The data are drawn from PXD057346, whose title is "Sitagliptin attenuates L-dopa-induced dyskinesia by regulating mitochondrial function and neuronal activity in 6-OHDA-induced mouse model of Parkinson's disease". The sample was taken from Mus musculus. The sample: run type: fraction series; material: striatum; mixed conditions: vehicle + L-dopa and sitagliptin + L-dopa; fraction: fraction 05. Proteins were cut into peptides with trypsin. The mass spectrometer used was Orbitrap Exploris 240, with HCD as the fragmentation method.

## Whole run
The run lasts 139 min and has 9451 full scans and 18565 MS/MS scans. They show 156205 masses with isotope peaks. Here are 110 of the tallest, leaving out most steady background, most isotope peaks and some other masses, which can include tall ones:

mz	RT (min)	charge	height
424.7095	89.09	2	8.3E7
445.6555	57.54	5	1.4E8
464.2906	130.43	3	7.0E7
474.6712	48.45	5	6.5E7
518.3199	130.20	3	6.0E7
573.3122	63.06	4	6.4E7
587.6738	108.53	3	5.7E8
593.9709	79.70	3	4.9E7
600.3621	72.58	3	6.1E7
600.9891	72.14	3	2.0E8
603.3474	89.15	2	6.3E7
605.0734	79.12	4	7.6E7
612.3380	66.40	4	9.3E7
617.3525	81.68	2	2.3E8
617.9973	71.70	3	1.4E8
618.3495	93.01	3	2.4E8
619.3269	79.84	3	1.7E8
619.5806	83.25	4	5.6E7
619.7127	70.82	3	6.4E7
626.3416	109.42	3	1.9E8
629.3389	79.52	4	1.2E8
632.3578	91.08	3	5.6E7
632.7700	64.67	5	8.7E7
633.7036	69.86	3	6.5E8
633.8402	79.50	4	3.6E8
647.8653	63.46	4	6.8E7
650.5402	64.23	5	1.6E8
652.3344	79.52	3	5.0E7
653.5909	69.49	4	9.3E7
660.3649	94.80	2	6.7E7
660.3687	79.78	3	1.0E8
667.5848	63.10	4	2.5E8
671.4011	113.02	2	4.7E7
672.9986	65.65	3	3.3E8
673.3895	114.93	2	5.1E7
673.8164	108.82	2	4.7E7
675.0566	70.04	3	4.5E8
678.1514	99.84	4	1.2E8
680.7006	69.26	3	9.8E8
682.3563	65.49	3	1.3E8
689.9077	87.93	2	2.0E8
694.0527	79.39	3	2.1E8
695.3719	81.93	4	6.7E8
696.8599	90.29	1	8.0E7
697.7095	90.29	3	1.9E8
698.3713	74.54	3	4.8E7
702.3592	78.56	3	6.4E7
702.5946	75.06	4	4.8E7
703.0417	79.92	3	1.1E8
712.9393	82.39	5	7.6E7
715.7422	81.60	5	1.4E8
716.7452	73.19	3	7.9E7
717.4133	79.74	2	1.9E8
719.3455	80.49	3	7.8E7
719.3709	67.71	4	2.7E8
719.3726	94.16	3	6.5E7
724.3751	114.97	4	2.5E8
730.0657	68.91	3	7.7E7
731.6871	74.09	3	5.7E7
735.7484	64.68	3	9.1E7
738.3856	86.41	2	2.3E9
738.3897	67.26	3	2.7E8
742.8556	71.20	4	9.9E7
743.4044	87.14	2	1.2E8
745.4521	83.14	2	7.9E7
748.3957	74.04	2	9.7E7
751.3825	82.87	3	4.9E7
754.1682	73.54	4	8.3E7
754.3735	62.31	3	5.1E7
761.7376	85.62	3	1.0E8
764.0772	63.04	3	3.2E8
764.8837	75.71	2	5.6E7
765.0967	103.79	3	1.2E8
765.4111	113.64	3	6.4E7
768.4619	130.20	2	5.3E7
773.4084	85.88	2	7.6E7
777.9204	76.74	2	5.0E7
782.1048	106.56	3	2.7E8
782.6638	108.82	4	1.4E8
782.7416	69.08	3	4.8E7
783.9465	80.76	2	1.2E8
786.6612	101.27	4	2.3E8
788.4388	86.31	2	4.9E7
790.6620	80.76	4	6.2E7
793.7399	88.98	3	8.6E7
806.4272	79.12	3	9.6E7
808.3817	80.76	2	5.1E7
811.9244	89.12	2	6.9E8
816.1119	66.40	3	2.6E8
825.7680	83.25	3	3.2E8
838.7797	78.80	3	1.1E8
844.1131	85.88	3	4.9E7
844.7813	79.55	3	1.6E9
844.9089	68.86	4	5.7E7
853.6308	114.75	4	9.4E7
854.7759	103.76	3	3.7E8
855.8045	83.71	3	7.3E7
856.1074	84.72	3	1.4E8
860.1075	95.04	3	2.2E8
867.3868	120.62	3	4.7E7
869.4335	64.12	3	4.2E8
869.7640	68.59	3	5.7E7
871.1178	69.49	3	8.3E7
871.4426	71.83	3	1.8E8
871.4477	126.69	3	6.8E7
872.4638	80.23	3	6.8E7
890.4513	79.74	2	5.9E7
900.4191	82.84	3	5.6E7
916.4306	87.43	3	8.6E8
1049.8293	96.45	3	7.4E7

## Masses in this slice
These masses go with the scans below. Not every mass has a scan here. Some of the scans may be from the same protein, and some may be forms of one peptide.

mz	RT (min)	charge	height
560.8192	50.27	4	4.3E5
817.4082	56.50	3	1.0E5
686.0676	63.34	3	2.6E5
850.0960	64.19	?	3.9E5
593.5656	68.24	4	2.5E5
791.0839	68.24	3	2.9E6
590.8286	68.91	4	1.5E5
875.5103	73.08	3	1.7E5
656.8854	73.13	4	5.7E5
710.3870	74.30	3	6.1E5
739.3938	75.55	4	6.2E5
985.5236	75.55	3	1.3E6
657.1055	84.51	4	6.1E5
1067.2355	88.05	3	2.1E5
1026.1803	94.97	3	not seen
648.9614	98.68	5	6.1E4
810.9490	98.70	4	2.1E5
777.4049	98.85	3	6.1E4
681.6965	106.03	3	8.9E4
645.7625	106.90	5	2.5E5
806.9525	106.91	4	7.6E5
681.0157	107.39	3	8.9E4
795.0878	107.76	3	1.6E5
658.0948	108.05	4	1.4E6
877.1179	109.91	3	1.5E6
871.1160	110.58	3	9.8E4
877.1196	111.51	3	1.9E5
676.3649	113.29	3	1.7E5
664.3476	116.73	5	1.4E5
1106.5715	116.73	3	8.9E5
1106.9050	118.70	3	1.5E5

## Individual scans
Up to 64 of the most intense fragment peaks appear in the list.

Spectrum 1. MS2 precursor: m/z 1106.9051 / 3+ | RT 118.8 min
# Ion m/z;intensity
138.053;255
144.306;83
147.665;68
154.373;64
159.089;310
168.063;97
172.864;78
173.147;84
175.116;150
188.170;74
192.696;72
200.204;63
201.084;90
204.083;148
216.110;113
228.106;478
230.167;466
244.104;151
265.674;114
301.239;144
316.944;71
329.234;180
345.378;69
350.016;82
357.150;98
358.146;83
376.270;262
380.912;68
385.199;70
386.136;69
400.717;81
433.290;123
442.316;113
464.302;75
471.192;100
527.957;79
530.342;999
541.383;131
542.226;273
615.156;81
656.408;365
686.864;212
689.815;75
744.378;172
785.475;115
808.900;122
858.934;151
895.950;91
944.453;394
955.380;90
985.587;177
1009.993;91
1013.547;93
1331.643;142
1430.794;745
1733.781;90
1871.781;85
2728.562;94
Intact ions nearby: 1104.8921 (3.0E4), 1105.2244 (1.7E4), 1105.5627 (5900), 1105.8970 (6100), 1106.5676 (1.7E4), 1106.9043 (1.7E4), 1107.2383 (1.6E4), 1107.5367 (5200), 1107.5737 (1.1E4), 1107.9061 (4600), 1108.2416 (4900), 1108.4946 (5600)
Proposed peptide: [TMT6plex]-VLVDMSRVQDDEVGDGTTSVTVLAAELLR as its M+1 isotope 90%
Peak assignments: y1 (175.116) | intact tag (230.167) | a1 (301.239) | b1 (329.234) | internal LAAE (385.199) | b2 (442.316) | b3 (541.383) | b4 (656.408) | b10²⁺ (686.864) | b11²⁺ (744.378) | y7 (785.475) | b12²⁺ (808.900) | b15²⁺ (944.453) | y9 (985.587) | b7-NH3 (1013.547) | y25²⁺ (1331.643) | y14 (1430.794)

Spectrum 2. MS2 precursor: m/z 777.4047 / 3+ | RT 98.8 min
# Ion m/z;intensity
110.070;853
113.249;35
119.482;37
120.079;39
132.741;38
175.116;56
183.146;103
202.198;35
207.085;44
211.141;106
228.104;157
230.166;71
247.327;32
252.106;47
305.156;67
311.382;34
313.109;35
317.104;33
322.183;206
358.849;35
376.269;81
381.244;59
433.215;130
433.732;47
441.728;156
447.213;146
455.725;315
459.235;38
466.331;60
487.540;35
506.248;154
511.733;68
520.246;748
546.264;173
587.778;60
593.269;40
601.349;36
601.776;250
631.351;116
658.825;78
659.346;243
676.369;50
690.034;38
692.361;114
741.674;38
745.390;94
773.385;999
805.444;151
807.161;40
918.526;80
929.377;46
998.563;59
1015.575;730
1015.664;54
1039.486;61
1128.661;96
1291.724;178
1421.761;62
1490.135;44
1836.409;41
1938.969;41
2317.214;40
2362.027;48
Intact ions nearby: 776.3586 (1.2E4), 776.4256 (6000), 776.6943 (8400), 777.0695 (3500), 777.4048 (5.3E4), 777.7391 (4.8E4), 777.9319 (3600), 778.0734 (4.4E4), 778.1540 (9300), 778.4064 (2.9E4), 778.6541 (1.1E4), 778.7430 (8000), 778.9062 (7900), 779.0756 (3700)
Proposed peptide: [TMT6plex]-DNSLNHEYLPILGLAEFR 99%
Peak assignments: imm H (110.070) | imm F (120.079) | y1 (175.116) | internal LP-CO (183.146) | internal LP (211.141) | intact tag (230.166) | internal NH (252.106) | y2-NH3 (305.156) | y2 (322.183) | internal PILG (381.244) | y3-H2O (433.215) | b6-NH3²⁺ (447.213) | b6²⁺ (455.725) | b2 (459.235) | b7-NH3²⁺ (511.733) | b7²⁺ (520.246) | b3 (546.264) | b8-NH3²⁺ (593.269) | b8²⁺ (601.776) | a4 (631.351) | b4 (659.346) | y6 (692.361) | a5 (745.390) | b5 (773.385) | y7 (805.444) | y8 (918.526) | y9 (1015.575) | b7 (1039.486) | y10 (1128.661) | y11 (1291.724)

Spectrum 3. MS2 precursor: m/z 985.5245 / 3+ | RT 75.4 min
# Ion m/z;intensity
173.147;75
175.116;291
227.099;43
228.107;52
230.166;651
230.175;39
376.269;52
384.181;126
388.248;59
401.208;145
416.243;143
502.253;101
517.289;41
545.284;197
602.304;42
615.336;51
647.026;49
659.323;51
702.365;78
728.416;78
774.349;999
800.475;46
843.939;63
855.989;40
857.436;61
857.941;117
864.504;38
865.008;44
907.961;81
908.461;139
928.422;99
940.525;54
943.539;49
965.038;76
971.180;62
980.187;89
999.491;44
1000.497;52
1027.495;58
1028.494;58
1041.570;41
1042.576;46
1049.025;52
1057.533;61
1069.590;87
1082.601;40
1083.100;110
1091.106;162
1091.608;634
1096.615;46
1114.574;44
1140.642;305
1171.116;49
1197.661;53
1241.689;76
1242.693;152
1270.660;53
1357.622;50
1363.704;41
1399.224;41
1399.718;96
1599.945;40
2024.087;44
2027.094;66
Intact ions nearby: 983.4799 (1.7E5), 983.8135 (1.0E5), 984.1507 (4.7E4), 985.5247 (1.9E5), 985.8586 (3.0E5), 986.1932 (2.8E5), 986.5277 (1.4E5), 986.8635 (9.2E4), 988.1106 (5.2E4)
Proposed peptide: [TMT6plex]-WEGGDPGVSNQK[TMT6plex]TPTTILLTPER 99%
Peak assignments: y1 (175.116) | internal PE (227.099) | intact tag (230.166) | y3-NH3 (384.181) | a1 (388.248) | y3 (401.208) | b1 (416.243) | y4 (502.253) | a2 (517.289) | b2 (545.284) | b3 (602.304) | y5 (615.336) | b4 (659.323) | y6 (728.416) | b5 (774.349) | b12²⁺ (857.436) | b12²⁺+i (857.941) | b13²⁺ (907.961) | b13²⁺+i (908.461) | b7 (928.422) | a8 (999.491) | a8+i (1000.497) | b8 (1027.495) | b8+i (1028.494) | y17²⁺ (1042.576) | b16-NH3²⁺ (1049.025) | b16²⁺ (1057.533) | y18-NH3²⁺ (1082.601) | y18²⁺ (1091.106) | y10 (1140.642) | y11 (1241.689)

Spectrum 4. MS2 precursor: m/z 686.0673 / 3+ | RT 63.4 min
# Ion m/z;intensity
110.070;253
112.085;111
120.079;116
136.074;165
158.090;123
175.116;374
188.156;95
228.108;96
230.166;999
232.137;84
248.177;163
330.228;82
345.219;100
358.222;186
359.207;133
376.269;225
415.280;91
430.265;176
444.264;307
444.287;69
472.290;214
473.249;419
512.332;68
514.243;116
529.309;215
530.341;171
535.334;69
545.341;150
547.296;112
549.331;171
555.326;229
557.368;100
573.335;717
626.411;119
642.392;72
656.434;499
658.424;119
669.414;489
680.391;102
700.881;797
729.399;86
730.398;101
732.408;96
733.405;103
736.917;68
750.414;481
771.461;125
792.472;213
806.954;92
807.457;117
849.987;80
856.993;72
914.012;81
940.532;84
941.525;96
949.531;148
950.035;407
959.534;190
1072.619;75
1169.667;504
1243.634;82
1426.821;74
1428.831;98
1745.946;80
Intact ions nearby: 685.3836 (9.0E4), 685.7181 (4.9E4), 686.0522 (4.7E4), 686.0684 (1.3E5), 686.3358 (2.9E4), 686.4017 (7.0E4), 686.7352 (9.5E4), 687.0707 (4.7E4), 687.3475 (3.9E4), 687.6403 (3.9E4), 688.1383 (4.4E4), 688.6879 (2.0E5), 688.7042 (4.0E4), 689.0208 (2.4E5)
Proposed peptide: [TMT6plex]-QDGK[TMT6plex]PISTDVIVLGR 99%
Peak assignments: imm R-NH3 (112.085) | y1-NH3 (158.090) | y1 (175.116) | intact tag (230.166) | y2 (232.137) | a1 (330.228) | y3 (345.219) | b1 (358.222) | internal GK[TMT6plex] (415.280) | b4²⁺ (444.264) | y4 (444.287) | b2 (473.249) | internal GK[TMT6plex]P (512.332) | internal PISTD (514.243) | b6²⁺ (549.331) | y5 (557.368) | y6 (656.434) | p-NH3³⁺ (680.391) | b9²⁺ (700.881) | b10²⁺ (750.414) | y7 (771.461) | y13²⁺ (792.472) | b11²⁺ (806.954) | b11²⁺+i (807.457) | y14²⁺ (849.987) | y9-H2O (941.525) | y9 (959.534) | y10 (1072.619) | y11 (1169.667)

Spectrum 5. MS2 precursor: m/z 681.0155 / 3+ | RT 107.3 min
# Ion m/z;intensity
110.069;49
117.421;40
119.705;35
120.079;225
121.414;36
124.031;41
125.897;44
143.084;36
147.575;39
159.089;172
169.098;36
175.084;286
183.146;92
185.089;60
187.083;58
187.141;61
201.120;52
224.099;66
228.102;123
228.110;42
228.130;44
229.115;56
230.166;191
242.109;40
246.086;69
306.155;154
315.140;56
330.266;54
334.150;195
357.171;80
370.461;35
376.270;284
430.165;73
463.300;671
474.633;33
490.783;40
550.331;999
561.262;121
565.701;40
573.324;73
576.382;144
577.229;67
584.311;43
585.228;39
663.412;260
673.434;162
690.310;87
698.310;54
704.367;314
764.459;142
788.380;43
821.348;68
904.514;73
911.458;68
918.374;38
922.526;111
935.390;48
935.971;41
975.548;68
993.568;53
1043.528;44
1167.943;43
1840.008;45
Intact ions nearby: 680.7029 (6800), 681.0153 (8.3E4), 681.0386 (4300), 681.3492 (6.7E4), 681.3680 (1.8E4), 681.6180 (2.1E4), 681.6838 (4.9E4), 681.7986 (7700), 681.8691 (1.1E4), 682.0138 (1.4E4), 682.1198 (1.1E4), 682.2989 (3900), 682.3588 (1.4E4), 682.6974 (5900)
Proposed peptide: FWQDLMNIAGTTLSSK[TMT6plex] 99%
Peak assignments: imm F (120.079) | imm W (159.089) | internal LS (201.120) | internal NI (228.130) | internal DL (229.115) | intact tag (230.166) | internal MN (246.086) | a2 (306.155) | internal WQ (315.140) | b2 (334.150) | internal QDL (357.171) | y1 (376.270) | internal WQD (430.165) | y2 (463.300) | y3 (550.331) | b4 (577.229) | y4 (663.412) | b5 (690.310) | y5 (764.459) | b6 (821.348) | y7-H2O (904.514) | b7-NH3 (918.374) | y7 (922.526) | b7 (935.390) | y8-H2O (975.548) | y8 (993.568)

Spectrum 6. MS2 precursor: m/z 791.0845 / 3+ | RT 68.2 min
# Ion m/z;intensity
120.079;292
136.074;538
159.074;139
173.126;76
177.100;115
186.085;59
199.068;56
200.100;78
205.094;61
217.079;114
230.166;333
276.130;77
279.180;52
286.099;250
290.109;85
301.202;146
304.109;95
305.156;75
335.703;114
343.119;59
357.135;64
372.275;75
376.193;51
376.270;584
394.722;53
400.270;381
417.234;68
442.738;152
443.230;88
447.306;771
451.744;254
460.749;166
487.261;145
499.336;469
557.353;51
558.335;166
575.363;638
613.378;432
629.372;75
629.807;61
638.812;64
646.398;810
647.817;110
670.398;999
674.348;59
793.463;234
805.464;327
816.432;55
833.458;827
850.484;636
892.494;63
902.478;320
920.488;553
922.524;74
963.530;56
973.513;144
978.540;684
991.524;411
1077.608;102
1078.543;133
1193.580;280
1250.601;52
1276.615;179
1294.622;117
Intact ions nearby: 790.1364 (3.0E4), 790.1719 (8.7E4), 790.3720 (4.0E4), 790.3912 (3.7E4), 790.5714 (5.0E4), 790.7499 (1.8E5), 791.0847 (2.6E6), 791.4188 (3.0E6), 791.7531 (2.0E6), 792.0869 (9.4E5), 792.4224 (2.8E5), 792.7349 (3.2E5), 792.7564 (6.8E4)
Proposed peptide: [TMT6plex]-AVVNGYSASDTVGAGFAQAK[TMT6plex] 99%
Peak assignments: imm F (120.079) | imm Y (136.074) | internal SA (159.074) | internal GF-CO (177.100) | internal GAG (186.085) | internal DT-H2O (199.068) | internal AQ (200.100) | internal GF (205.094) | internal DT (217.079) | intact tag (230.166) | internal AGF (276.130) | internal SDT-H2O (286.099) | b1 (301.202) | internal SDT (304.109) | a2 (372.275) | y1 (376.270) | b2 (400.270) | y6-NH3²⁺ (417.234) | y2 (447.306) | b3 (499.336) | y3-H2O (557.353) | y3-NH3 (558.335) | y3 (575.363) | b4 (613.378) | y4-NH3 (629.372) | y4 (646.398) | b5 (670.398) | y5 (793.463) | a6 (805.464) | b6-NH3 (816.432) | b6 (833.458) | y6 (850.484) | a7 (892.494) | b7-H2O (902.478) | b7 (920.488) | a8 (963.530) | b8-H2O (973.513) | y8 (978.540) | b8 (991.524) | y9 (1077.608) | b10 (1193.580) | b11-H2O (1276.615) | b11 (1294.622)

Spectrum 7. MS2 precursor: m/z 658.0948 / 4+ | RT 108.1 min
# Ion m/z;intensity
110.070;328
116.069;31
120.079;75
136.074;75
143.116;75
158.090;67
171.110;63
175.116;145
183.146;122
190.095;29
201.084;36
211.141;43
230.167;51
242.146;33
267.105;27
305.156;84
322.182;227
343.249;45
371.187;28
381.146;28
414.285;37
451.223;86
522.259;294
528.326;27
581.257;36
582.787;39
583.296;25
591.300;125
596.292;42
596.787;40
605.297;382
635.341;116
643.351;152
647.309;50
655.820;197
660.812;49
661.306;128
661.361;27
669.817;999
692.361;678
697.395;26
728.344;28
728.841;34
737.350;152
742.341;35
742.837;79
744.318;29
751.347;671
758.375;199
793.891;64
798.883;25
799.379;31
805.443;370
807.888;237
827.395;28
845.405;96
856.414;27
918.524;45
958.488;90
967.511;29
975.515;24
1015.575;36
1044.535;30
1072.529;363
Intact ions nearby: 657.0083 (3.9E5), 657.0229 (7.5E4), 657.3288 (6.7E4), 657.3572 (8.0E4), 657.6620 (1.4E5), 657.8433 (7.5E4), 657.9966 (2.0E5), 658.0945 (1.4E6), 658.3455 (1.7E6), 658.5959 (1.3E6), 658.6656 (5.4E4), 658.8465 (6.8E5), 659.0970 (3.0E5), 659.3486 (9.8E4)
Relative to scan 2, the neutral mass is about 299.16 Da heavier. Recurring here: scan 2's y1, y2, y6, y7, y8 and y9. Shifted by that mass, divided by the ion's charge: that scan's b2 to 758.375 (b5 here), b3 to 845.405 (b6 here), b4 to 958.488 (b7 here), b5 to 1072.529 (b8 here), b6²⁺ to 605.297 (b9²⁺ here).
Proposed peptide: [TMT6plex]-IANDN[Deamidated]SLNHEYLPILGLAEFR 99%
Peak assignments: imm H (110.070) | imm F (120.079) | imm Y (136.074) | internal LG-CO (143.116) | y1-NH3 (158.090) | internal LG (171.110) | y1 (175.116) | internal LP-CO (183.146) | internal AE (201.084) | internal LP (211.141) | intact tag (230.167) | internal GLA (242.146) | internal HE (267.105) | y2-NH3 (305.156) | y2 (322.182) | b1 (343.249) | internal GLAE (371.187) | internal NHE (381.146) | b2 (414.285) | y3 (451.223) | y4 (522.259) | b3 (528.326) | b9-H2O²⁺ (596.292) | b9-NH3²⁺ (596.787) | b9²⁺ (605.297) | y5 (635.341) | b4 (643.351) | b10-H2O²⁺ (660.812) | b10-NH3²⁺ (661.306) | b10²⁺ (669.817) | y6 (692.361) | b11-H2O²⁺ (742.341) | b11-NH3²⁺ (742.837) | b11²⁺ (751.347) | b5 (758.375) | b12-H2O²⁺ (798.883) | b12-NH3²⁺ (799.379) | y7 (805.443) | b12²⁺ (807.888) | b6-H2O (827.395) | b6 (845.405) | b13²⁺ (856.414) | y8 (918.524) | b7 (958.488) | y9 (1015.575) | a8 (1044.535) | b8 (1072.529)

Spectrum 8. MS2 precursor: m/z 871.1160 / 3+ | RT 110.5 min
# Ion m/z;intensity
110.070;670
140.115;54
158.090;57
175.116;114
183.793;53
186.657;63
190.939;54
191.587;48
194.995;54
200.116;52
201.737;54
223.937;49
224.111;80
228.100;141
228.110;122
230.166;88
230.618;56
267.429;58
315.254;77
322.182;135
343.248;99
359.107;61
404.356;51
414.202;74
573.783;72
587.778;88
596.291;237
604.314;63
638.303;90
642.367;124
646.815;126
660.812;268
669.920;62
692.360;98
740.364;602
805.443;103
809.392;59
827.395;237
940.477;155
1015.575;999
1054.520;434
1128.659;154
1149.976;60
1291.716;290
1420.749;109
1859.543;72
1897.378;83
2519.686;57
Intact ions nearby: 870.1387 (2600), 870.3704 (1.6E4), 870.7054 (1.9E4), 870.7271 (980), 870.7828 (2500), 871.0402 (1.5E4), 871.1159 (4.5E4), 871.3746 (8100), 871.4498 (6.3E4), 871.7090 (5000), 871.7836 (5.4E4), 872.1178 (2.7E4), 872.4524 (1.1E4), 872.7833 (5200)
Proposed peptide: [TMT6plex]-IANDN[Ammonia-loss]SLNHEYLPILGLAEFR 35%; alternatively [TMT6plex]-IAN[Ammonia-loss]DNSLNHEYLPILGLAEFR 35%
Peak assignments, assuming the first: imm H (110.070) | y1-NH3 (158.090) | y1 (175.116) | intact tag (230.166) | a1 (315.254) | y2 (322.182) | b1 (343.248) | b9-NH3²⁺ (587.778) | b9²⁺ (596.291) | b10²⁺ (660.812) | y6 (692.360) | b5 (740.364) | y7 (805.443) | b6-H2O (809.392) | b6 (827.395) | b7 (940.477) | y9 (1015.575) | b8 (1054.520) | y10 (1128.659) | y11 (1291.716) | y12 (1420.749)

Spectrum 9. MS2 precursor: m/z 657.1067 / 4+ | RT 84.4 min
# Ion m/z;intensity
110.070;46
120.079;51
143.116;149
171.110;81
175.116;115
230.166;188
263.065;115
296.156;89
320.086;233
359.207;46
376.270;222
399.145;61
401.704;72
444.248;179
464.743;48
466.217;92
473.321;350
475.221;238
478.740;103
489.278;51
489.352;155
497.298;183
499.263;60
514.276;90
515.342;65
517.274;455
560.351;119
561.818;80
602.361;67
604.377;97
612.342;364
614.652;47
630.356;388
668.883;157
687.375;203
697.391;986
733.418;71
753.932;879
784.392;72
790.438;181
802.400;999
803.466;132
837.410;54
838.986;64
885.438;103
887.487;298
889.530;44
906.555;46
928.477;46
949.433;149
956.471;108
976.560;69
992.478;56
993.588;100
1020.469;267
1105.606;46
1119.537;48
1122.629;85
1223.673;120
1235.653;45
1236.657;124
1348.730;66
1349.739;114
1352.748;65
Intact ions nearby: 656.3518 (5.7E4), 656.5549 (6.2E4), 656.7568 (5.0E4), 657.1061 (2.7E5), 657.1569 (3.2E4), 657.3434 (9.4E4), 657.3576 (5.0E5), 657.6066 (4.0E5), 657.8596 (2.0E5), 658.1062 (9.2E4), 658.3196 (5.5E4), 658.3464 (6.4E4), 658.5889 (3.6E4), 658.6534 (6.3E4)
Proposed peptide: [TMT6plex]-EGTIGDM[Oxidation]AVLGITESFQVK[TMT6plex]R 99%
Peak assignments: imm F (120.079) | internal IG-CO (143.116) | internal IG (171.110) | y1 (175.116) | intact tag (230.166) | internal DM[Oxidation] (263.065) | internal GDM[Oxidation] (320.086) | b1 (359.207) | a3 (489.278) | y6²⁺ (497.298) | b3-H2O (499.263) | y2-NH3 (515.342) | b3 (517.274) | y7²⁺ (561.818) | a4 (602.361) | y8²⁺ (612.342) | b4 (630.356) | y9²⁺ (668.883) | b5 (687.375) | y10²⁺ (697.391) | y11²⁺ (753.932) | b6-H2O (784.392) | b6 (802.400) | y12²⁺ (803.466) | y13²⁺ (838.986) | b7-CH4SO (885.438) | y5-NH3 (889.530) | y5 (906.555) | b7 (949.433) | b8-CH4SO (956.471) | y6-NH3 (976.560) | a8 (992.478) | y6 (993.588) | b8 (1020.469) | b9 (1119.537) | y7 (1122.629) | y8 (1223.673)

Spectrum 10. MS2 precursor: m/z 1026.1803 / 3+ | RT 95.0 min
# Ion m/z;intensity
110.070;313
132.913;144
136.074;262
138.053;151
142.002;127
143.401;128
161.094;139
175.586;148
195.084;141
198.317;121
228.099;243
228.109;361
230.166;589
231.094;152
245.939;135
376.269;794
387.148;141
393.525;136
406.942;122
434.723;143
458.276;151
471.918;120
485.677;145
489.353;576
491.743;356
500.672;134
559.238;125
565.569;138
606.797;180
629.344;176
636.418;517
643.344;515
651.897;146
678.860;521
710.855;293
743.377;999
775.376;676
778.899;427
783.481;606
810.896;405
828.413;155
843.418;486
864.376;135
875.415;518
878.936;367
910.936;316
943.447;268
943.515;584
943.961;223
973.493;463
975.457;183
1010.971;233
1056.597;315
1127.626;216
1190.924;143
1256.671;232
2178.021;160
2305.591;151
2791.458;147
Proposed peptide: [TMT6plex]-AK[TMT6plex]M[Oxidation]TPGC[Carbamidomethyl]EAEAEAEALC[Carbamidomethyl]FFIK[TMT6plex] 99%
Peak assignments: intact tag (230.166) | y1 (376.269) | y2 (489.353) | y3 (636.418) | b9²⁺ (710.855) | b10²⁺ (775.376) | y4 (783.481) | b11²⁺ (810.896) | b12²⁺ (875.415) | b13²⁺ (910.936) | y5 (943.515) | b14²⁺ (975.457) | b15²⁺ (1010.971) | y6 (1056.597) | y7 (1127.626) | y8 (1256.671)

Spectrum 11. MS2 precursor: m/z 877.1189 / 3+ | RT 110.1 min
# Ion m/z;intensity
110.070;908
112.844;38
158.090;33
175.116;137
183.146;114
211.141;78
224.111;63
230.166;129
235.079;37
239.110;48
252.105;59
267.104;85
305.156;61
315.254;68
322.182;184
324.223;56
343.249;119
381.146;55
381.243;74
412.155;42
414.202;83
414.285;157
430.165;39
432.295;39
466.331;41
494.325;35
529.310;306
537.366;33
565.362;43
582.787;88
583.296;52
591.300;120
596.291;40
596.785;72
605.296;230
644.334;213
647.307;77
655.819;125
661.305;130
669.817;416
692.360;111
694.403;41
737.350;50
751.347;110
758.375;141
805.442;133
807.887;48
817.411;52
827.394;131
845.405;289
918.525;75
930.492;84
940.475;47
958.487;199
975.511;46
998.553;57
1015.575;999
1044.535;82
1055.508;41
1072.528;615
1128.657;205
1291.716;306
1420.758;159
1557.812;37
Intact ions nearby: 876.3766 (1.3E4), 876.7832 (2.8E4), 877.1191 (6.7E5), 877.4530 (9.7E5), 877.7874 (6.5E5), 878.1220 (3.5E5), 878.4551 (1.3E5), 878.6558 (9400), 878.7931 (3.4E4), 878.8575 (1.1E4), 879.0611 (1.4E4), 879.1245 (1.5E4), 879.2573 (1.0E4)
Same neutral mass as scan 7, in a different charge state, but 2 min later. A modification may sit on another residue here, which would move the fragments between the two sites. The peaks in common include that scan's b11²⁺, b12²⁺, y1, y2, y6, y7, y8 and y9.
Proposed peptide: [TMT6plex]-IAN[Deamidated]DNSLNHEYLPILGLAEFR 99%
Peak assignments: imm H (110.070) | y1-NH3 (158.090) | y1 (175.116) | internal LP-CO (183.146) | internal LP (211.141) | internal NH-CO (224.111) | intact tag (230.166) | internal HE-CO (239.110) | internal NH (252.105) | internal HE (267.104) | y2-NH3 (305.156) | a1 (315.254) | y2 (322.182) | internal LPI (324.223) | b1 (343.249) | internal NHE (381.146) | internal PILG (381.243) | internal HEY-H2O (412.155) | b2 (414.285) | internal HEY (430.165) | internal PILGL (494.325) | b3 (529.310) | internal PILGLA (565.362) | b9-H2O²⁺ (596.291) | b9-NH3²⁺ (596.785) | b9²⁺ (605.296) | b4 (644.334) | b10-NH3²⁺ (661.305) | b10²⁺ (669.817) | y6 (692.360) | b11²⁺ (751.347) | b5 (758.375) | y7 (805.442) | b12²⁺ (807.887) | a6 (817.411) | b6-H2O (827.394) | b6 (845.405) | y8 (918.525) | a7 (930.492) | b7-H2O (940.475) | b7 (958.487) | y9-NH3 (998.553) | y9 (1015.575) | a8 (1044.535) | b8-NH3 (1055.508) | b8 (1072.528) | y10 (1128.657) | y11 (1291.716) | y12 (1420.758) | y13 (1557.812)

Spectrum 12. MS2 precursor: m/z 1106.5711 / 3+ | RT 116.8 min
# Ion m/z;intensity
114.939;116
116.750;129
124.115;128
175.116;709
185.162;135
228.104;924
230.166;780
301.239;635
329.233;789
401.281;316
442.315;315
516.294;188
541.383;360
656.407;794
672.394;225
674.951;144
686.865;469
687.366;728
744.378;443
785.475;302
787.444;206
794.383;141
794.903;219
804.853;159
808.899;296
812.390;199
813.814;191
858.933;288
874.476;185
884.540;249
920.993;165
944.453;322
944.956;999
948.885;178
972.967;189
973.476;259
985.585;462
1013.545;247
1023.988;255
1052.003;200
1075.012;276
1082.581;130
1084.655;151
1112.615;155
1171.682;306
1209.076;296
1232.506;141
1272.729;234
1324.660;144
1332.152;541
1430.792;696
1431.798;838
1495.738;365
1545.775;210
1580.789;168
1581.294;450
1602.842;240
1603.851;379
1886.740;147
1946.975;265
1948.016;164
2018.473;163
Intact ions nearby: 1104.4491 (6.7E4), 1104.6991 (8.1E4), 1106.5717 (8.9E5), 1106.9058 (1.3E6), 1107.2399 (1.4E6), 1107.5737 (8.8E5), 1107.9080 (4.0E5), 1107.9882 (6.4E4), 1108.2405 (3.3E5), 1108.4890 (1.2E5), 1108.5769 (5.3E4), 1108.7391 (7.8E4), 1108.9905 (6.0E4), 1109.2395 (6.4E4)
Proposed peptide: [TMT6plex]-VLVDMSRVQDDEVGDGTTSVTVLAAELLR 99%
Peak assignments: y1 (175.116) | intact tag (230.166) | a1 (301.239) | b1 (329.233) | y3 (401.281) | b2 (442.315) | b3 (541.383) | b4 (656.407) | y6 (672.394) | b10²⁺ (686.865) | b10²⁺+i (687.366) | b11²⁺ (744.378) | y7 (785.475) | b5 (787.444) | b12²⁺ (808.899) | b6 (874.476) | y8 (884.540) | b15²⁺ (944.453) | b16²⁺ (972.967) | b16²⁺+i (973.476) | y9 (985.585) | b7-NH3 (1013.545) | y10 (1084.655) | b8-NH3 (1112.615) | y11 (1171.682) | b21-NH3²⁺ (1209.076) | y12 (1272.729) | y14 (1430.792) | y14+i (1431.798) | y16 (1602.842) | y16+i (1603.851)

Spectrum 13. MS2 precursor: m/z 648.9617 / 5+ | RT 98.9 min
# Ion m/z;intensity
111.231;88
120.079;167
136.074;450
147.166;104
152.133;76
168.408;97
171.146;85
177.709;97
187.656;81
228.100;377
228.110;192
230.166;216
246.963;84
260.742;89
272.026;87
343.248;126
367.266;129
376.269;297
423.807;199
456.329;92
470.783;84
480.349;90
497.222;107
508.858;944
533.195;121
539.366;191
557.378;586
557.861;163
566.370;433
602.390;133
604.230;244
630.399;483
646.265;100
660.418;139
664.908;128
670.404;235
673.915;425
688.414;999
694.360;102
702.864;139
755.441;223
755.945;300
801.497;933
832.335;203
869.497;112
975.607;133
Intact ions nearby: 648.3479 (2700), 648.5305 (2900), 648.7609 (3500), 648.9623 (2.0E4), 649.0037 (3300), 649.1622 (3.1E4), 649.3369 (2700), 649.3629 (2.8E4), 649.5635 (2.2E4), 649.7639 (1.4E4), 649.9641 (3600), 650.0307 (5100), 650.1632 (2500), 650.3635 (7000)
Proposed peptide: [TMT6plex]-IITMLPSSM[Oxidation]NAVEVYSGAN[Deamidated]GILK[TMT6plex]K[TMT6plex] 95%
Peak assignments: imm Y (136.074) | intact tag (230.166) | b1 (343.248) | y2²⁺ (367.266) | y1 (376.269) | y3²⁺ (423.807) | b2 (456.329) | y4²⁺ (480.349) | y5²⁺ (508.858) | internal PSSM[Oxidation]N (533.195) | b3-H2O (539.366) | b3 (557.378) | y6-NH3²⁺ (557.861) | y6²⁺ (566.370) | internal PSSM[Oxidation]NA (604.230) | y8²⁺ (630.399) | a4 (660.418) | y9-H2O²⁺ (664.908) | b4-H2O (670.404) | y9²⁺ (673.915) | b4 (688.414) | y10²⁺ (755.441) | y10²⁺+i (755.945) | b5 (801.497) | y12²⁺ (869.497)

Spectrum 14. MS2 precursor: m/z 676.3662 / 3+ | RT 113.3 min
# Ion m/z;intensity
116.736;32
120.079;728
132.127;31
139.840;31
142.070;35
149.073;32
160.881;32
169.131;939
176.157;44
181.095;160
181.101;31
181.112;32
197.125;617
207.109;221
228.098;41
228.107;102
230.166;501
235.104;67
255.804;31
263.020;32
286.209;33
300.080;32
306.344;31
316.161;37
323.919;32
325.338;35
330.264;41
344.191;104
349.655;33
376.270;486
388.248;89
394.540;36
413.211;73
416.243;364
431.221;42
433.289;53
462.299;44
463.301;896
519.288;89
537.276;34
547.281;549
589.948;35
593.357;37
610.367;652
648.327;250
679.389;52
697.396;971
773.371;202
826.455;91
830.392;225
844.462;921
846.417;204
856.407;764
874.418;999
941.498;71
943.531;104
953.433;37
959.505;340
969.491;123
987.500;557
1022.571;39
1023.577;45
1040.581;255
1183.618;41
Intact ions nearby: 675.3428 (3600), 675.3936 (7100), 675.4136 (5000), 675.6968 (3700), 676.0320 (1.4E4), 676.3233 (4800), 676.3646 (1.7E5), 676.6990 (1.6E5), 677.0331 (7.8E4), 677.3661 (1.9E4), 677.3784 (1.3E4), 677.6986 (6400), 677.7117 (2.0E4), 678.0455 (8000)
Proposed peptide: [TMT6plex]-WMEPTIPVFSFSK[TMT6plex] 99%
Peak assignments: imm F (120.079) | internal PV-CO (169.131) | internal PV (197.125) | internal FS-CO (207.109) | intact tag (230.166) | internal FS (235.104) | internal PVF (344.191) | y1 (376.270) | a1 (388.248) | b1 (416.243) | internal PVFS (431.221) | y2 (463.301) | a2 (519.288) | b2 (547.281) | y3 (610.367) | a3 (648.327) | y4-H2O (679.389) | y4 (697.396) | b4 (773.371) | y5-H2O (826.455) | y5 (844.462) | b5-H2O (856.407) | b5 (874.418) | y6 (943.531) | a6 (959.505) | b6-H2O (969.491) | b6 (987.500) | y7-H2O (1022.571) | y7-H2O+i (1023.577) | y7 (1040.581) | b8 (1183.618)

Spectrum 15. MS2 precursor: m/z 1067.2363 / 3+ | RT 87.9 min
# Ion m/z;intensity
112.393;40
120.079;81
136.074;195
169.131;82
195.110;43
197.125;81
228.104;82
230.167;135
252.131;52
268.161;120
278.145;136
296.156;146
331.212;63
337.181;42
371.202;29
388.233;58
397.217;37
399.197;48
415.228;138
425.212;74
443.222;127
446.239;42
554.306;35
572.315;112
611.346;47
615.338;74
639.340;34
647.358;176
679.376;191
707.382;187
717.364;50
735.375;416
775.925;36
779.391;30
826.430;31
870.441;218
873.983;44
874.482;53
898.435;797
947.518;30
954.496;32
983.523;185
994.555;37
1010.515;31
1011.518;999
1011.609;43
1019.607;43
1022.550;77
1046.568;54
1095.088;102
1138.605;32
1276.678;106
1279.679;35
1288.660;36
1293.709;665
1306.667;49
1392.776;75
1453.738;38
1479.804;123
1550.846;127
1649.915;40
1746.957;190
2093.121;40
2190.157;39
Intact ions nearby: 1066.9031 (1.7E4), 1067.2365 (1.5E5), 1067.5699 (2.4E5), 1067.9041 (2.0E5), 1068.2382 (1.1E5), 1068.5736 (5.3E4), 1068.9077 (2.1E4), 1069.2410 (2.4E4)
Proposed peptide: [TMT6plex]-TGPSYYLPPTFPVASVPC[Carbamidomethyl]K[TMT6plex]PGGPVPR 99%
Peak assignments: imm F (120.079) | imm Y (136.074) | internal PV-CO (169.131) | internal PP (195.110) | internal PV (197.125) | intact tag (230.167) | internal PVA (268.161) | internal PPT-H2O (278.145) | internal PPT (296.156) | b1 (331.212) | b2 (388.233) | internal FPVA (415.228) | internal PPTF (443.222) | b4-H2O (554.306) | b4 (572.315) | internal PC[Carbamidomethyl]K[TMT6plex] (615.338) | internal PPTFPV (639.340) | y10²⁺ (647.358) | y7 (679.376) | a5 (707.382) | b5-H2O (717.364) | b5 (735.375) | y13²⁺ (775.925) | internal PC[Carbamidomethyl]K[TMT6plex]PGG (826.430) | a6 (870.441) | y15²⁺ (873.983) | y15²⁺+i (874.482) | b6 (898.435) | y16²⁺ (947.518) | a7 (983.523) | b7 (1011.518) | y8-NH3 (1019.607) | y18²⁺ (1046.568) | y19²⁺ (1095.088) | y10-NH3 (1276.678) | b10-H2O (1288.660) | y10 (1293.709) | b10 (1306.667) | y11 (1392.776) | b11 (1453.738) | y12 (1479.804) | y13 (1550.846) | y14 (1649.915) | y15 (1746.957)

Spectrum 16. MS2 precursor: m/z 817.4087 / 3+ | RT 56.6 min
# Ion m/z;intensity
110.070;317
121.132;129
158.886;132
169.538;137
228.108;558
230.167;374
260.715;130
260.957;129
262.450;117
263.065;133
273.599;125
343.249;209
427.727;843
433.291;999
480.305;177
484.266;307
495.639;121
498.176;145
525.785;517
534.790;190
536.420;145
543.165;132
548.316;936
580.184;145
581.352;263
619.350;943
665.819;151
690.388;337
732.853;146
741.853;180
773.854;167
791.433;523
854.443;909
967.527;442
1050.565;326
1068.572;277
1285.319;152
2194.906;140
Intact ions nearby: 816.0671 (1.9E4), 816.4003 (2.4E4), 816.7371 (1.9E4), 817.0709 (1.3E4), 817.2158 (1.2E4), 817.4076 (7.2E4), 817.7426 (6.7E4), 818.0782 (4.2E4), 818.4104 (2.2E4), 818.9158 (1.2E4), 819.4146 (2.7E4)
Proposed peptide: [TMT6plex]-LHTTGDLTM[Oxidation]DTDLTAAN[Deamidated]GK[TMT6plex] 99%
Peak assignments: imm H (110.070) | intact tag (230.167) | internal M[Oxidation]D (263.065) | b1 (343.249) | b6²⁺ (427.727) | y2 (433.291) | b2 (480.305) | b7²⁺ (484.266) | b8-H2O²⁺ (525.785) | b8²⁺ (534.790) | y3 (548.316) | b3 (581.352) | y4 (619.350) | b10²⁺ (665.819) | y5 (690.388) | b12²⁺ (773.854) | y6 (791.433) | b6 (854.443) | b7 (967.527) | b8-H2O (1050.565) | b8 (1068.572)

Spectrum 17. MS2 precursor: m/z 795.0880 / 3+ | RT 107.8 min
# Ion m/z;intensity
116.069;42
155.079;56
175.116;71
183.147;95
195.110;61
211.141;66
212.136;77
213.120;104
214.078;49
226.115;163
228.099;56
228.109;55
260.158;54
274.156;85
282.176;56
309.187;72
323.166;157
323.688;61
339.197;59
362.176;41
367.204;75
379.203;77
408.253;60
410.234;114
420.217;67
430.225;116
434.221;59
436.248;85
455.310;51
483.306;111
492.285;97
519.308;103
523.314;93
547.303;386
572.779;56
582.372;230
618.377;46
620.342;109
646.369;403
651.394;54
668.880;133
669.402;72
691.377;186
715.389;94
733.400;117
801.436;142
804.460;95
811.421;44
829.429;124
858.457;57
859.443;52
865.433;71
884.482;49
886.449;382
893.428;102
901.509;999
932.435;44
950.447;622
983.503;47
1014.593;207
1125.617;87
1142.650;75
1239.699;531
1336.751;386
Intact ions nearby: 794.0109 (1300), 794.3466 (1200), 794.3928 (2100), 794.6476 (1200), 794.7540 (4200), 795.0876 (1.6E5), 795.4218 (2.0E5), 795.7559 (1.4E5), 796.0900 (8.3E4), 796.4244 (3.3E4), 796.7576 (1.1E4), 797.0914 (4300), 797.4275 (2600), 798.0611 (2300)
Proposed peptide: [TMT6plex]-M[Oxidation]GLVSC[Carbamidomethyl]GPPPQLPLAQIFGR 99%
Peak assignments: internal GP (155.079) | y1 (175.116) | internal LP-CO (183.147) | internal PP (195.110) | internal LP (211.141) | internal PQ (226.115) | internal PLA (282.176) | internal PPQ (323.166) | internal PQL (339.197) | y3-NH3 (362.176) | y3 (379.203) | internal PLAQ (410.234) | internal PPPQ (420.217) | b2 (434.221) | internal PPQL (436.248) | b3-CH4SO (483.306) | y4 (492.285) | a3 (519.308) | internal PLAQI (523.314) | b3 (547.303) | b4-CH4SO (582.372) | a4 (618.377) | y5 (620.342) | b4 (646.369) | y12²⁺ (668.880) | b5-CH4SO (669.402) | y6 (691.377) | b5-H2O (715.389) | b5 (733.400) | y7 (804.460) | b6-CH4SO (829.429) | a6 (865.433) | y8-NH3 (884.482) | b7-CH4SO (886.449) | b6 (893.428) | y8 (901.509) | b7-H2O (932.435) | b7 (950.447) | b8-CH4SO (983.503) | y9 (1014.593) | y10-NH3 (1125.617) | y10 (1142.650) | y11 (1239.699) | y12 (1336.751)

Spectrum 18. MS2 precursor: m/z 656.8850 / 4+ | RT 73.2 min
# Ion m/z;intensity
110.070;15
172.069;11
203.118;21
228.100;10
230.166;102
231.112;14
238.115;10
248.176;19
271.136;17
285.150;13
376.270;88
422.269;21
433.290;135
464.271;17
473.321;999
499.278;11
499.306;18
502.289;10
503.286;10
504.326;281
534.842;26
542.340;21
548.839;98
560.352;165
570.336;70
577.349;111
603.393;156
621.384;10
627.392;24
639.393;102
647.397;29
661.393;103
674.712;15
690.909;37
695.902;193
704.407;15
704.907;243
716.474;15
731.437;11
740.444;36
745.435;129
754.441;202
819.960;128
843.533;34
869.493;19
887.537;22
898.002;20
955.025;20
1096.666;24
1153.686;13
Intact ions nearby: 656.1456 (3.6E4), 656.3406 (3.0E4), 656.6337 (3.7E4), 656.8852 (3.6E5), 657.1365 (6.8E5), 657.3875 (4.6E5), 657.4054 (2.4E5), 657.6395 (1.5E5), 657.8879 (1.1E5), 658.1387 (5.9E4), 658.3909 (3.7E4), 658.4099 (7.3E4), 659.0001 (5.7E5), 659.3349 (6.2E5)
Proposed peptide: [TMT6plex]-QK[TMT6plex]QPGVGPASVMVGNLVAGK[TMT6plex] 99%
Peak assignments: internal GN (172.069) | internal VM-CO (203.118) | intact tag (230.166) | internal VM (231.112) | internal VGN (271.136) | internal GNL (285.150) | y1 (376.270) | b3²⁺ (422.269) | y2 (433.290) | b5²⁺ (499.306) | y3 (504.326) | b6²⁺ (548.839) | b7²⁺ (577.349) | y4 (603.393) | b9²⁺ (661.393) | b10-H2O²⁺ (695.902) | b10²⁺ (704.907) | y5 (716.474) | b11-H2O²⁺ (745.435) | b11²⁺ (754.441) | b12²⁺ (819.960) | b3 (843.533) | b13²⁺ (869.493) | y7 (887.537) | b14²⁺ (898.002) | b15²⁺ (955.025) | b6 (1096.666) | b7 (1153.686)

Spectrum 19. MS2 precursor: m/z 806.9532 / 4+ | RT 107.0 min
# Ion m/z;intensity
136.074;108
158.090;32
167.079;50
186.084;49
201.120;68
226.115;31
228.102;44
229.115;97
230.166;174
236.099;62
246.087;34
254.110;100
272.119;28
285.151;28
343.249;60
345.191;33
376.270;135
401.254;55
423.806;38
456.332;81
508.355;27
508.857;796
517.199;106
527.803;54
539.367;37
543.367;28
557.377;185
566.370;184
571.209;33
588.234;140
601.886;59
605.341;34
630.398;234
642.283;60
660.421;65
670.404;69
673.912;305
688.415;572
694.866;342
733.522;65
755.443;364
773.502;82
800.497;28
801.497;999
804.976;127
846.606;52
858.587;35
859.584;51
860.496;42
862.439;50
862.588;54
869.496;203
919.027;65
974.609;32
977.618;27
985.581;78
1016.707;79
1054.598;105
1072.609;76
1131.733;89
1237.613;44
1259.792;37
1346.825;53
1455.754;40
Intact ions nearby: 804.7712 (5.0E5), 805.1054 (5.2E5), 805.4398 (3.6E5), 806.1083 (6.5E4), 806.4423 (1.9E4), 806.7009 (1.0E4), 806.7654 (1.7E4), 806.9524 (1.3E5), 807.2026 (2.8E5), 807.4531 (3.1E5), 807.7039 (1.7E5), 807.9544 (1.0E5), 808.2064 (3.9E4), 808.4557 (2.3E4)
Relative to scan 13, the neutral mass is about 15.99 Da lighter. Recurring here: that scan's y1, y3²⁺, y5²⁺, y6²⁺, y8²⁺, y9²⁺, y10²⁺ and y12²⁺.
Proposed peptide: [TMT6plex]-IITMLPSSMNAVEVYSGAN[Deamidated]GILK[TMT6plex]K[TMT6plex] 99%
Peak assignments: imm Y (136.074) | internal NA-CO (158.090) | internal NA (186.084) | internal VE-CO (201.120) | internal VE (229.115) | intact tag (230.166) | internal MN (246.087) | internal PSS-H2O (254.110) | internal PSS (272.119) | internal NAV (285.151) | b1 (343.249) | y1 (376.270) | y3²⁺ (423.806) | b2 (456.332) | y5²⁺ (508.857) | internal PSSMN (517.199) | b3-H2O (539.367) | b3 (557.377) | y6²⁺ (566.370) | internal PSSMNA (588.234) | y7²⁺ (601.886) | y8²⁺ (630.398) | a4 (660.421) | b4-H2O (670.404) | y9²⁺ (673.912) | b4 (688.415) | y2 (733.522) | y10²⁺ (755.443) | a5 (773.502) | b5 (801.497) | y11²⁺ (804.976) | y3 (846.606) | y12-H2O²⁺ (860.496) | y12²⁺ (869.496) | y13²⁺ (919.027) | b7 (985.581) | y5 (1016.707) | b8-H2O (1054.598) | b8 (1072.609) | y6 (1131.733) | y8 (1259.792) | y9 (1346.825)

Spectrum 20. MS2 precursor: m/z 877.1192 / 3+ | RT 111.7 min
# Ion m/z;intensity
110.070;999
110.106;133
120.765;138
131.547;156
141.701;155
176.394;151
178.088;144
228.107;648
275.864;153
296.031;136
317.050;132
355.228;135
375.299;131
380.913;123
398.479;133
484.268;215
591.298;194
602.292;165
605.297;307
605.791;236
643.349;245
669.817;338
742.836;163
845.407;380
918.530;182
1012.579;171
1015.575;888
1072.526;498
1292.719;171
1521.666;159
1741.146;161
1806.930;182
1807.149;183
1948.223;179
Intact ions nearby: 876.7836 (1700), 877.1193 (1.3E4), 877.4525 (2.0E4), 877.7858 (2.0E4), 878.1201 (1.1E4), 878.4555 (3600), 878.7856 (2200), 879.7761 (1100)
The same precursor as scan 11, but 2 min later. A modification may sit on another residue here, which would move the fragments between the two sites. Recurring here: that scan's b6, b8, b9²⁺, b10²⁺, y8 and y9.
Proposed peptide: [TMT6plex]-IANDN[Deamidated]SLNHEYLPILGLAEFR 80%
Peak assignments: imm H (110.070) | internal LGLA (355.228) | b9²⁺ (605.297) | b4 (643.349) | b10²⁺ (669.817) | b11-NH3²⁺ (742.836) | b6 (845.407) | y8 (918.530) | y9 (1015.575) | b8 (1072.526)

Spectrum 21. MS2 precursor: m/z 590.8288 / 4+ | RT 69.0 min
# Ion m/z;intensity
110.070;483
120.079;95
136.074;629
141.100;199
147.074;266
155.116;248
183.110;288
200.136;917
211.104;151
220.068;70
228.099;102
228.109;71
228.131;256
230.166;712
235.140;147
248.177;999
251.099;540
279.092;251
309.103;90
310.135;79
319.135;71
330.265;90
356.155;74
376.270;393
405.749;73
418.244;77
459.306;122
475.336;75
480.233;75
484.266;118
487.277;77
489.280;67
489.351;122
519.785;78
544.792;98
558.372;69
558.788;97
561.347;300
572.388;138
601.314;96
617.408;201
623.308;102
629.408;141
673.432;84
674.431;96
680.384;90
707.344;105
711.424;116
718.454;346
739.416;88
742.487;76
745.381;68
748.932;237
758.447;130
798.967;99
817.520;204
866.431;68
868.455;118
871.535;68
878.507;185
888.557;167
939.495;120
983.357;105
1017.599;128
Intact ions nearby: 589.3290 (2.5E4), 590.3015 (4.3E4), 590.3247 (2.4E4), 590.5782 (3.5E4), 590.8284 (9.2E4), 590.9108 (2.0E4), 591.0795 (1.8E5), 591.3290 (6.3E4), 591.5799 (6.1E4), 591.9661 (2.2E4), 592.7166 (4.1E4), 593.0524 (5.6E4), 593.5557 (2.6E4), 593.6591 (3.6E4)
Proposed peptide: [TMT6plex]-NLDYVATSIHEAVTK[TMT6plex]IQ 90%
Peak assignments: imm H (110.070) | imm Y (136.074) | y1 (147.074) | intact tag (230.166) | internal VTK[TMT6plex] (558.372) | internal TK[TMT6plex]I (572.388) | y3 (617.408) | internal AVTK[TMT6plex] (629.408) | y4 (718.454) | y5 (817.520) | y6-NH3 (871.535) | y6 (888.557) | y7 (1017.599)

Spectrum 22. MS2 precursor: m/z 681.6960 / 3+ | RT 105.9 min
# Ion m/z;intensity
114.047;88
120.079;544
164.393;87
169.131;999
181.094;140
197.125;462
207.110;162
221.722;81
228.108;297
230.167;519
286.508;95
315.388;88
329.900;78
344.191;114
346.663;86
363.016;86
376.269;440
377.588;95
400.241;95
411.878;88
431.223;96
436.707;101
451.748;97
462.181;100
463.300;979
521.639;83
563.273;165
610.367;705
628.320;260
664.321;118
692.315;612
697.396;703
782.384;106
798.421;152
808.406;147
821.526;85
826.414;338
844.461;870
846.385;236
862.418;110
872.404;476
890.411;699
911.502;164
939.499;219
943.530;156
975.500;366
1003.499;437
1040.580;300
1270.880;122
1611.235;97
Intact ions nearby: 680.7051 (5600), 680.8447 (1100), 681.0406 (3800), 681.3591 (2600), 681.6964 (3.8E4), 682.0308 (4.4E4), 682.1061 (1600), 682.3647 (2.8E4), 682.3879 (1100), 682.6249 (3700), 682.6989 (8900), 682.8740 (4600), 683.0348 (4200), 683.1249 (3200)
Compared with scan 14, this peptide measures about 15.99 Da heavier. Shared peaks include scan 14's y1, y2, y3, y4, y5, y6 and y7. Moved by the same mass: that scan's b2 to 563.273, b5 to 890.411, b6 to 1003.499.
Proposed peptide: [TMT6plex]-WM[Oxidation]EPTIPVFSFSK[TMT6plex] 99%
Peak assignments: imm F (120.079) | internal PV-CO (169.131) | internal PV (197.125) | intact tag (230.167) | internal PVF (344.191) | y1 (376.269) | internal PVFS (431.223) | y2 (463.300) | b2 (563.273) | y3 (610.367) | b3-CH4SO (628.320) | a3 (664.321) | b3 (692.315) | y4 (697.396) | b5-CH4SO (826.414) | y5 (844.461) | a5 (862.418) | b5-H2O (872.404) | b5 (890.411) | b6-CH4SO (939.499) | y6 (943.530) | a6 (975.500) | b6 (1003.499) | y7 (1040.580)

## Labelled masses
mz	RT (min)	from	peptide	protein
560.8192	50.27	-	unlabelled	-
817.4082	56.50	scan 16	[TMT6plex]-LHTTGDLTM[Oxidation]DTDLTAAN[Deamidated]GK[TMT6plex]	Hspa12a
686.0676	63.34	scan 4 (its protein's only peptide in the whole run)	[TMT6plex]-QDGK[TMT6plex]PISTDVIVLGR	Igdcc4 (rests on one peptide)
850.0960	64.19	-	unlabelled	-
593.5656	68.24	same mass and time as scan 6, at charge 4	[TMT6plex]-AVVNGYSASDTVGAGFAQAK[TMT6plex]	Hspa12a
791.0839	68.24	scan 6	[TMT6plex]-AVVNGYSASDTVGAGFAQAK[TMT6plex]	Hspa12a
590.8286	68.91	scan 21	[TMT6plex]-NLDYVATSIHEAVTK[TMT6plex]IQ	Got1
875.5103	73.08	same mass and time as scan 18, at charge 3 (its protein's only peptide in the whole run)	[TMT6plex]-QK[TMT6plex]QPGVGPASVMVGNLVAGK[TMT6plex]	Dip2b (rests on one peptide)
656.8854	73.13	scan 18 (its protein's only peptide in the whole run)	[TMT6plex]-QK[TMT6plex]QPGVGPASVMVGNLVAGK[TMT6plex]	Dip2b (rests on one peptide)
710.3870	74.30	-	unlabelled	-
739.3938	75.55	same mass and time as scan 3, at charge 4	[TMT6plex]-WEGGDPGVSNQK[TMT6plex]TPTTILLTPER	Hspa12a
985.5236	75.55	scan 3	[TMT6plex]-WEGGDPGVSNQK[TMT6plex]TPTTILLTPER	Hspa12a
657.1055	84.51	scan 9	[TMT6plex]-EGTIGDM[Oxidation]AVLGITESFQVK[TMT6plex]R	Cct2
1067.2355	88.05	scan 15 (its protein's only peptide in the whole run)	[TMT6plex]-TGPSYYLPPTFPVASVPC[Carbamidomethyl]K[TMT6plex]PGGPVPR	Pfas (rests on one peptide)
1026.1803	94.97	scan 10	[TMT6plex]-AK[TMT6plex]M[Oxidation]TPGC[Carbamidomethyl]EAEAEAEALC[Carbamidomethyl]FFIK[TMT6plex]	Fasn
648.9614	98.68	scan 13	[TMT6plex]-IITMLPSSM[Oxidation]NAVEVYSGAN[Deamidated]GILK[TMT6plex]K[TMT6plex]	Hibadh
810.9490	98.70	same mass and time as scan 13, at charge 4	[TMT6plex]-IITMLPSSM[Oxidation]NAVEVYSGAN[Deamidated]GILK[TMT6plex]K[TMT6plex]	Hibadh
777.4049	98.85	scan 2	[TMT6plex]-DNSLNHEYLPILGLAEFR	Got1
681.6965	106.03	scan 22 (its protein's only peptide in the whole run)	[TMT6plex]-WM[Oxidation]EPTIPVFSFSK[TMT6plex]	Poglut1 (rests on one peptide)
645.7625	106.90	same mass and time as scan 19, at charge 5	[TMT6plex]-IITMLPSSMNAVEVYSGAN[Deamidated]GILK[TMT6plex]K[TMT6plex]	Hibadh
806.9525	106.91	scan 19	[TMT6plex]-IITMLPSSMNAVEVYSGAN[Deamidated]GILK[TMT6plex]K[TMT6plex]	Hibadh
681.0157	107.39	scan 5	FWQDLMNIAGTTLSSK[TMT6plex]	Cct2
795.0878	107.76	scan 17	[TMT6plex]-M[Oxidation]GLVSC[Carbamidomethyl]GPPPQLPLAQIFGR	Bcan
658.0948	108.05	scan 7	[TMT6plex]-IANDN[Deamidated]SLNHEYLPILGLAEFR	Got1
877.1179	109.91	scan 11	[TMT6plex]-IAN[Deamidated]DNSLNHEYLPILGLAEFR	Got1
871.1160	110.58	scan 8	[TMT6plex]-IANDN[Ammonia-loss]SLNHEYLPILGLAEFR (only a guess)	Got1, if the peptide is right
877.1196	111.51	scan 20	[TMT6plex]-IANDN[Deamidated]SLNHEYLPILGLAEFR (uncertain)	Got1, if the peptide is right
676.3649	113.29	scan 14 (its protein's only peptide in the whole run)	[TMT6plex]-WMEPTIPVFSFSK[TMT6plex]	Poglut1 (rests on one peptide)
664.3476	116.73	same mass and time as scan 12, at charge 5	[TMT6plex]-VLVDMSRVQDDEVGDGTTSVTVLAAELLR	Cct2
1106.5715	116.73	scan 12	[TMT6plex]-VLVDMSRVQDDEVGDGTTSVTVLAAELLR	Cct2
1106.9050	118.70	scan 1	[TMT6plex]-VLVDMSRVQDDEVGDGTTSVTVLAAELLR as its M+1 isotope	Cct2

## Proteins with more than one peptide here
- Scans 1, 5, 9 and 12: 3 peptides of T-complex protein 1 subunit beta (Cct2, P80314). These scans cover residues 83-111, 155-170 and 482-501 of its 535 residues.
- Scans 2, 7, 11 and 21: 3 peptides of Aspartate aminotransferase, cytoplasmic (Got1, P05201). These scans cover residues 61-81 and 397-413 of its 413 residues. Scans 8 and 20 may belong here too.
- Scans 3, 6 and 16: 3 peptides of Heat shock 70 kDa protein 12A (Hspa12a, Q8K0U4). These scans cover residues 87-109, 143-161 and 261-280 of its 675 residues.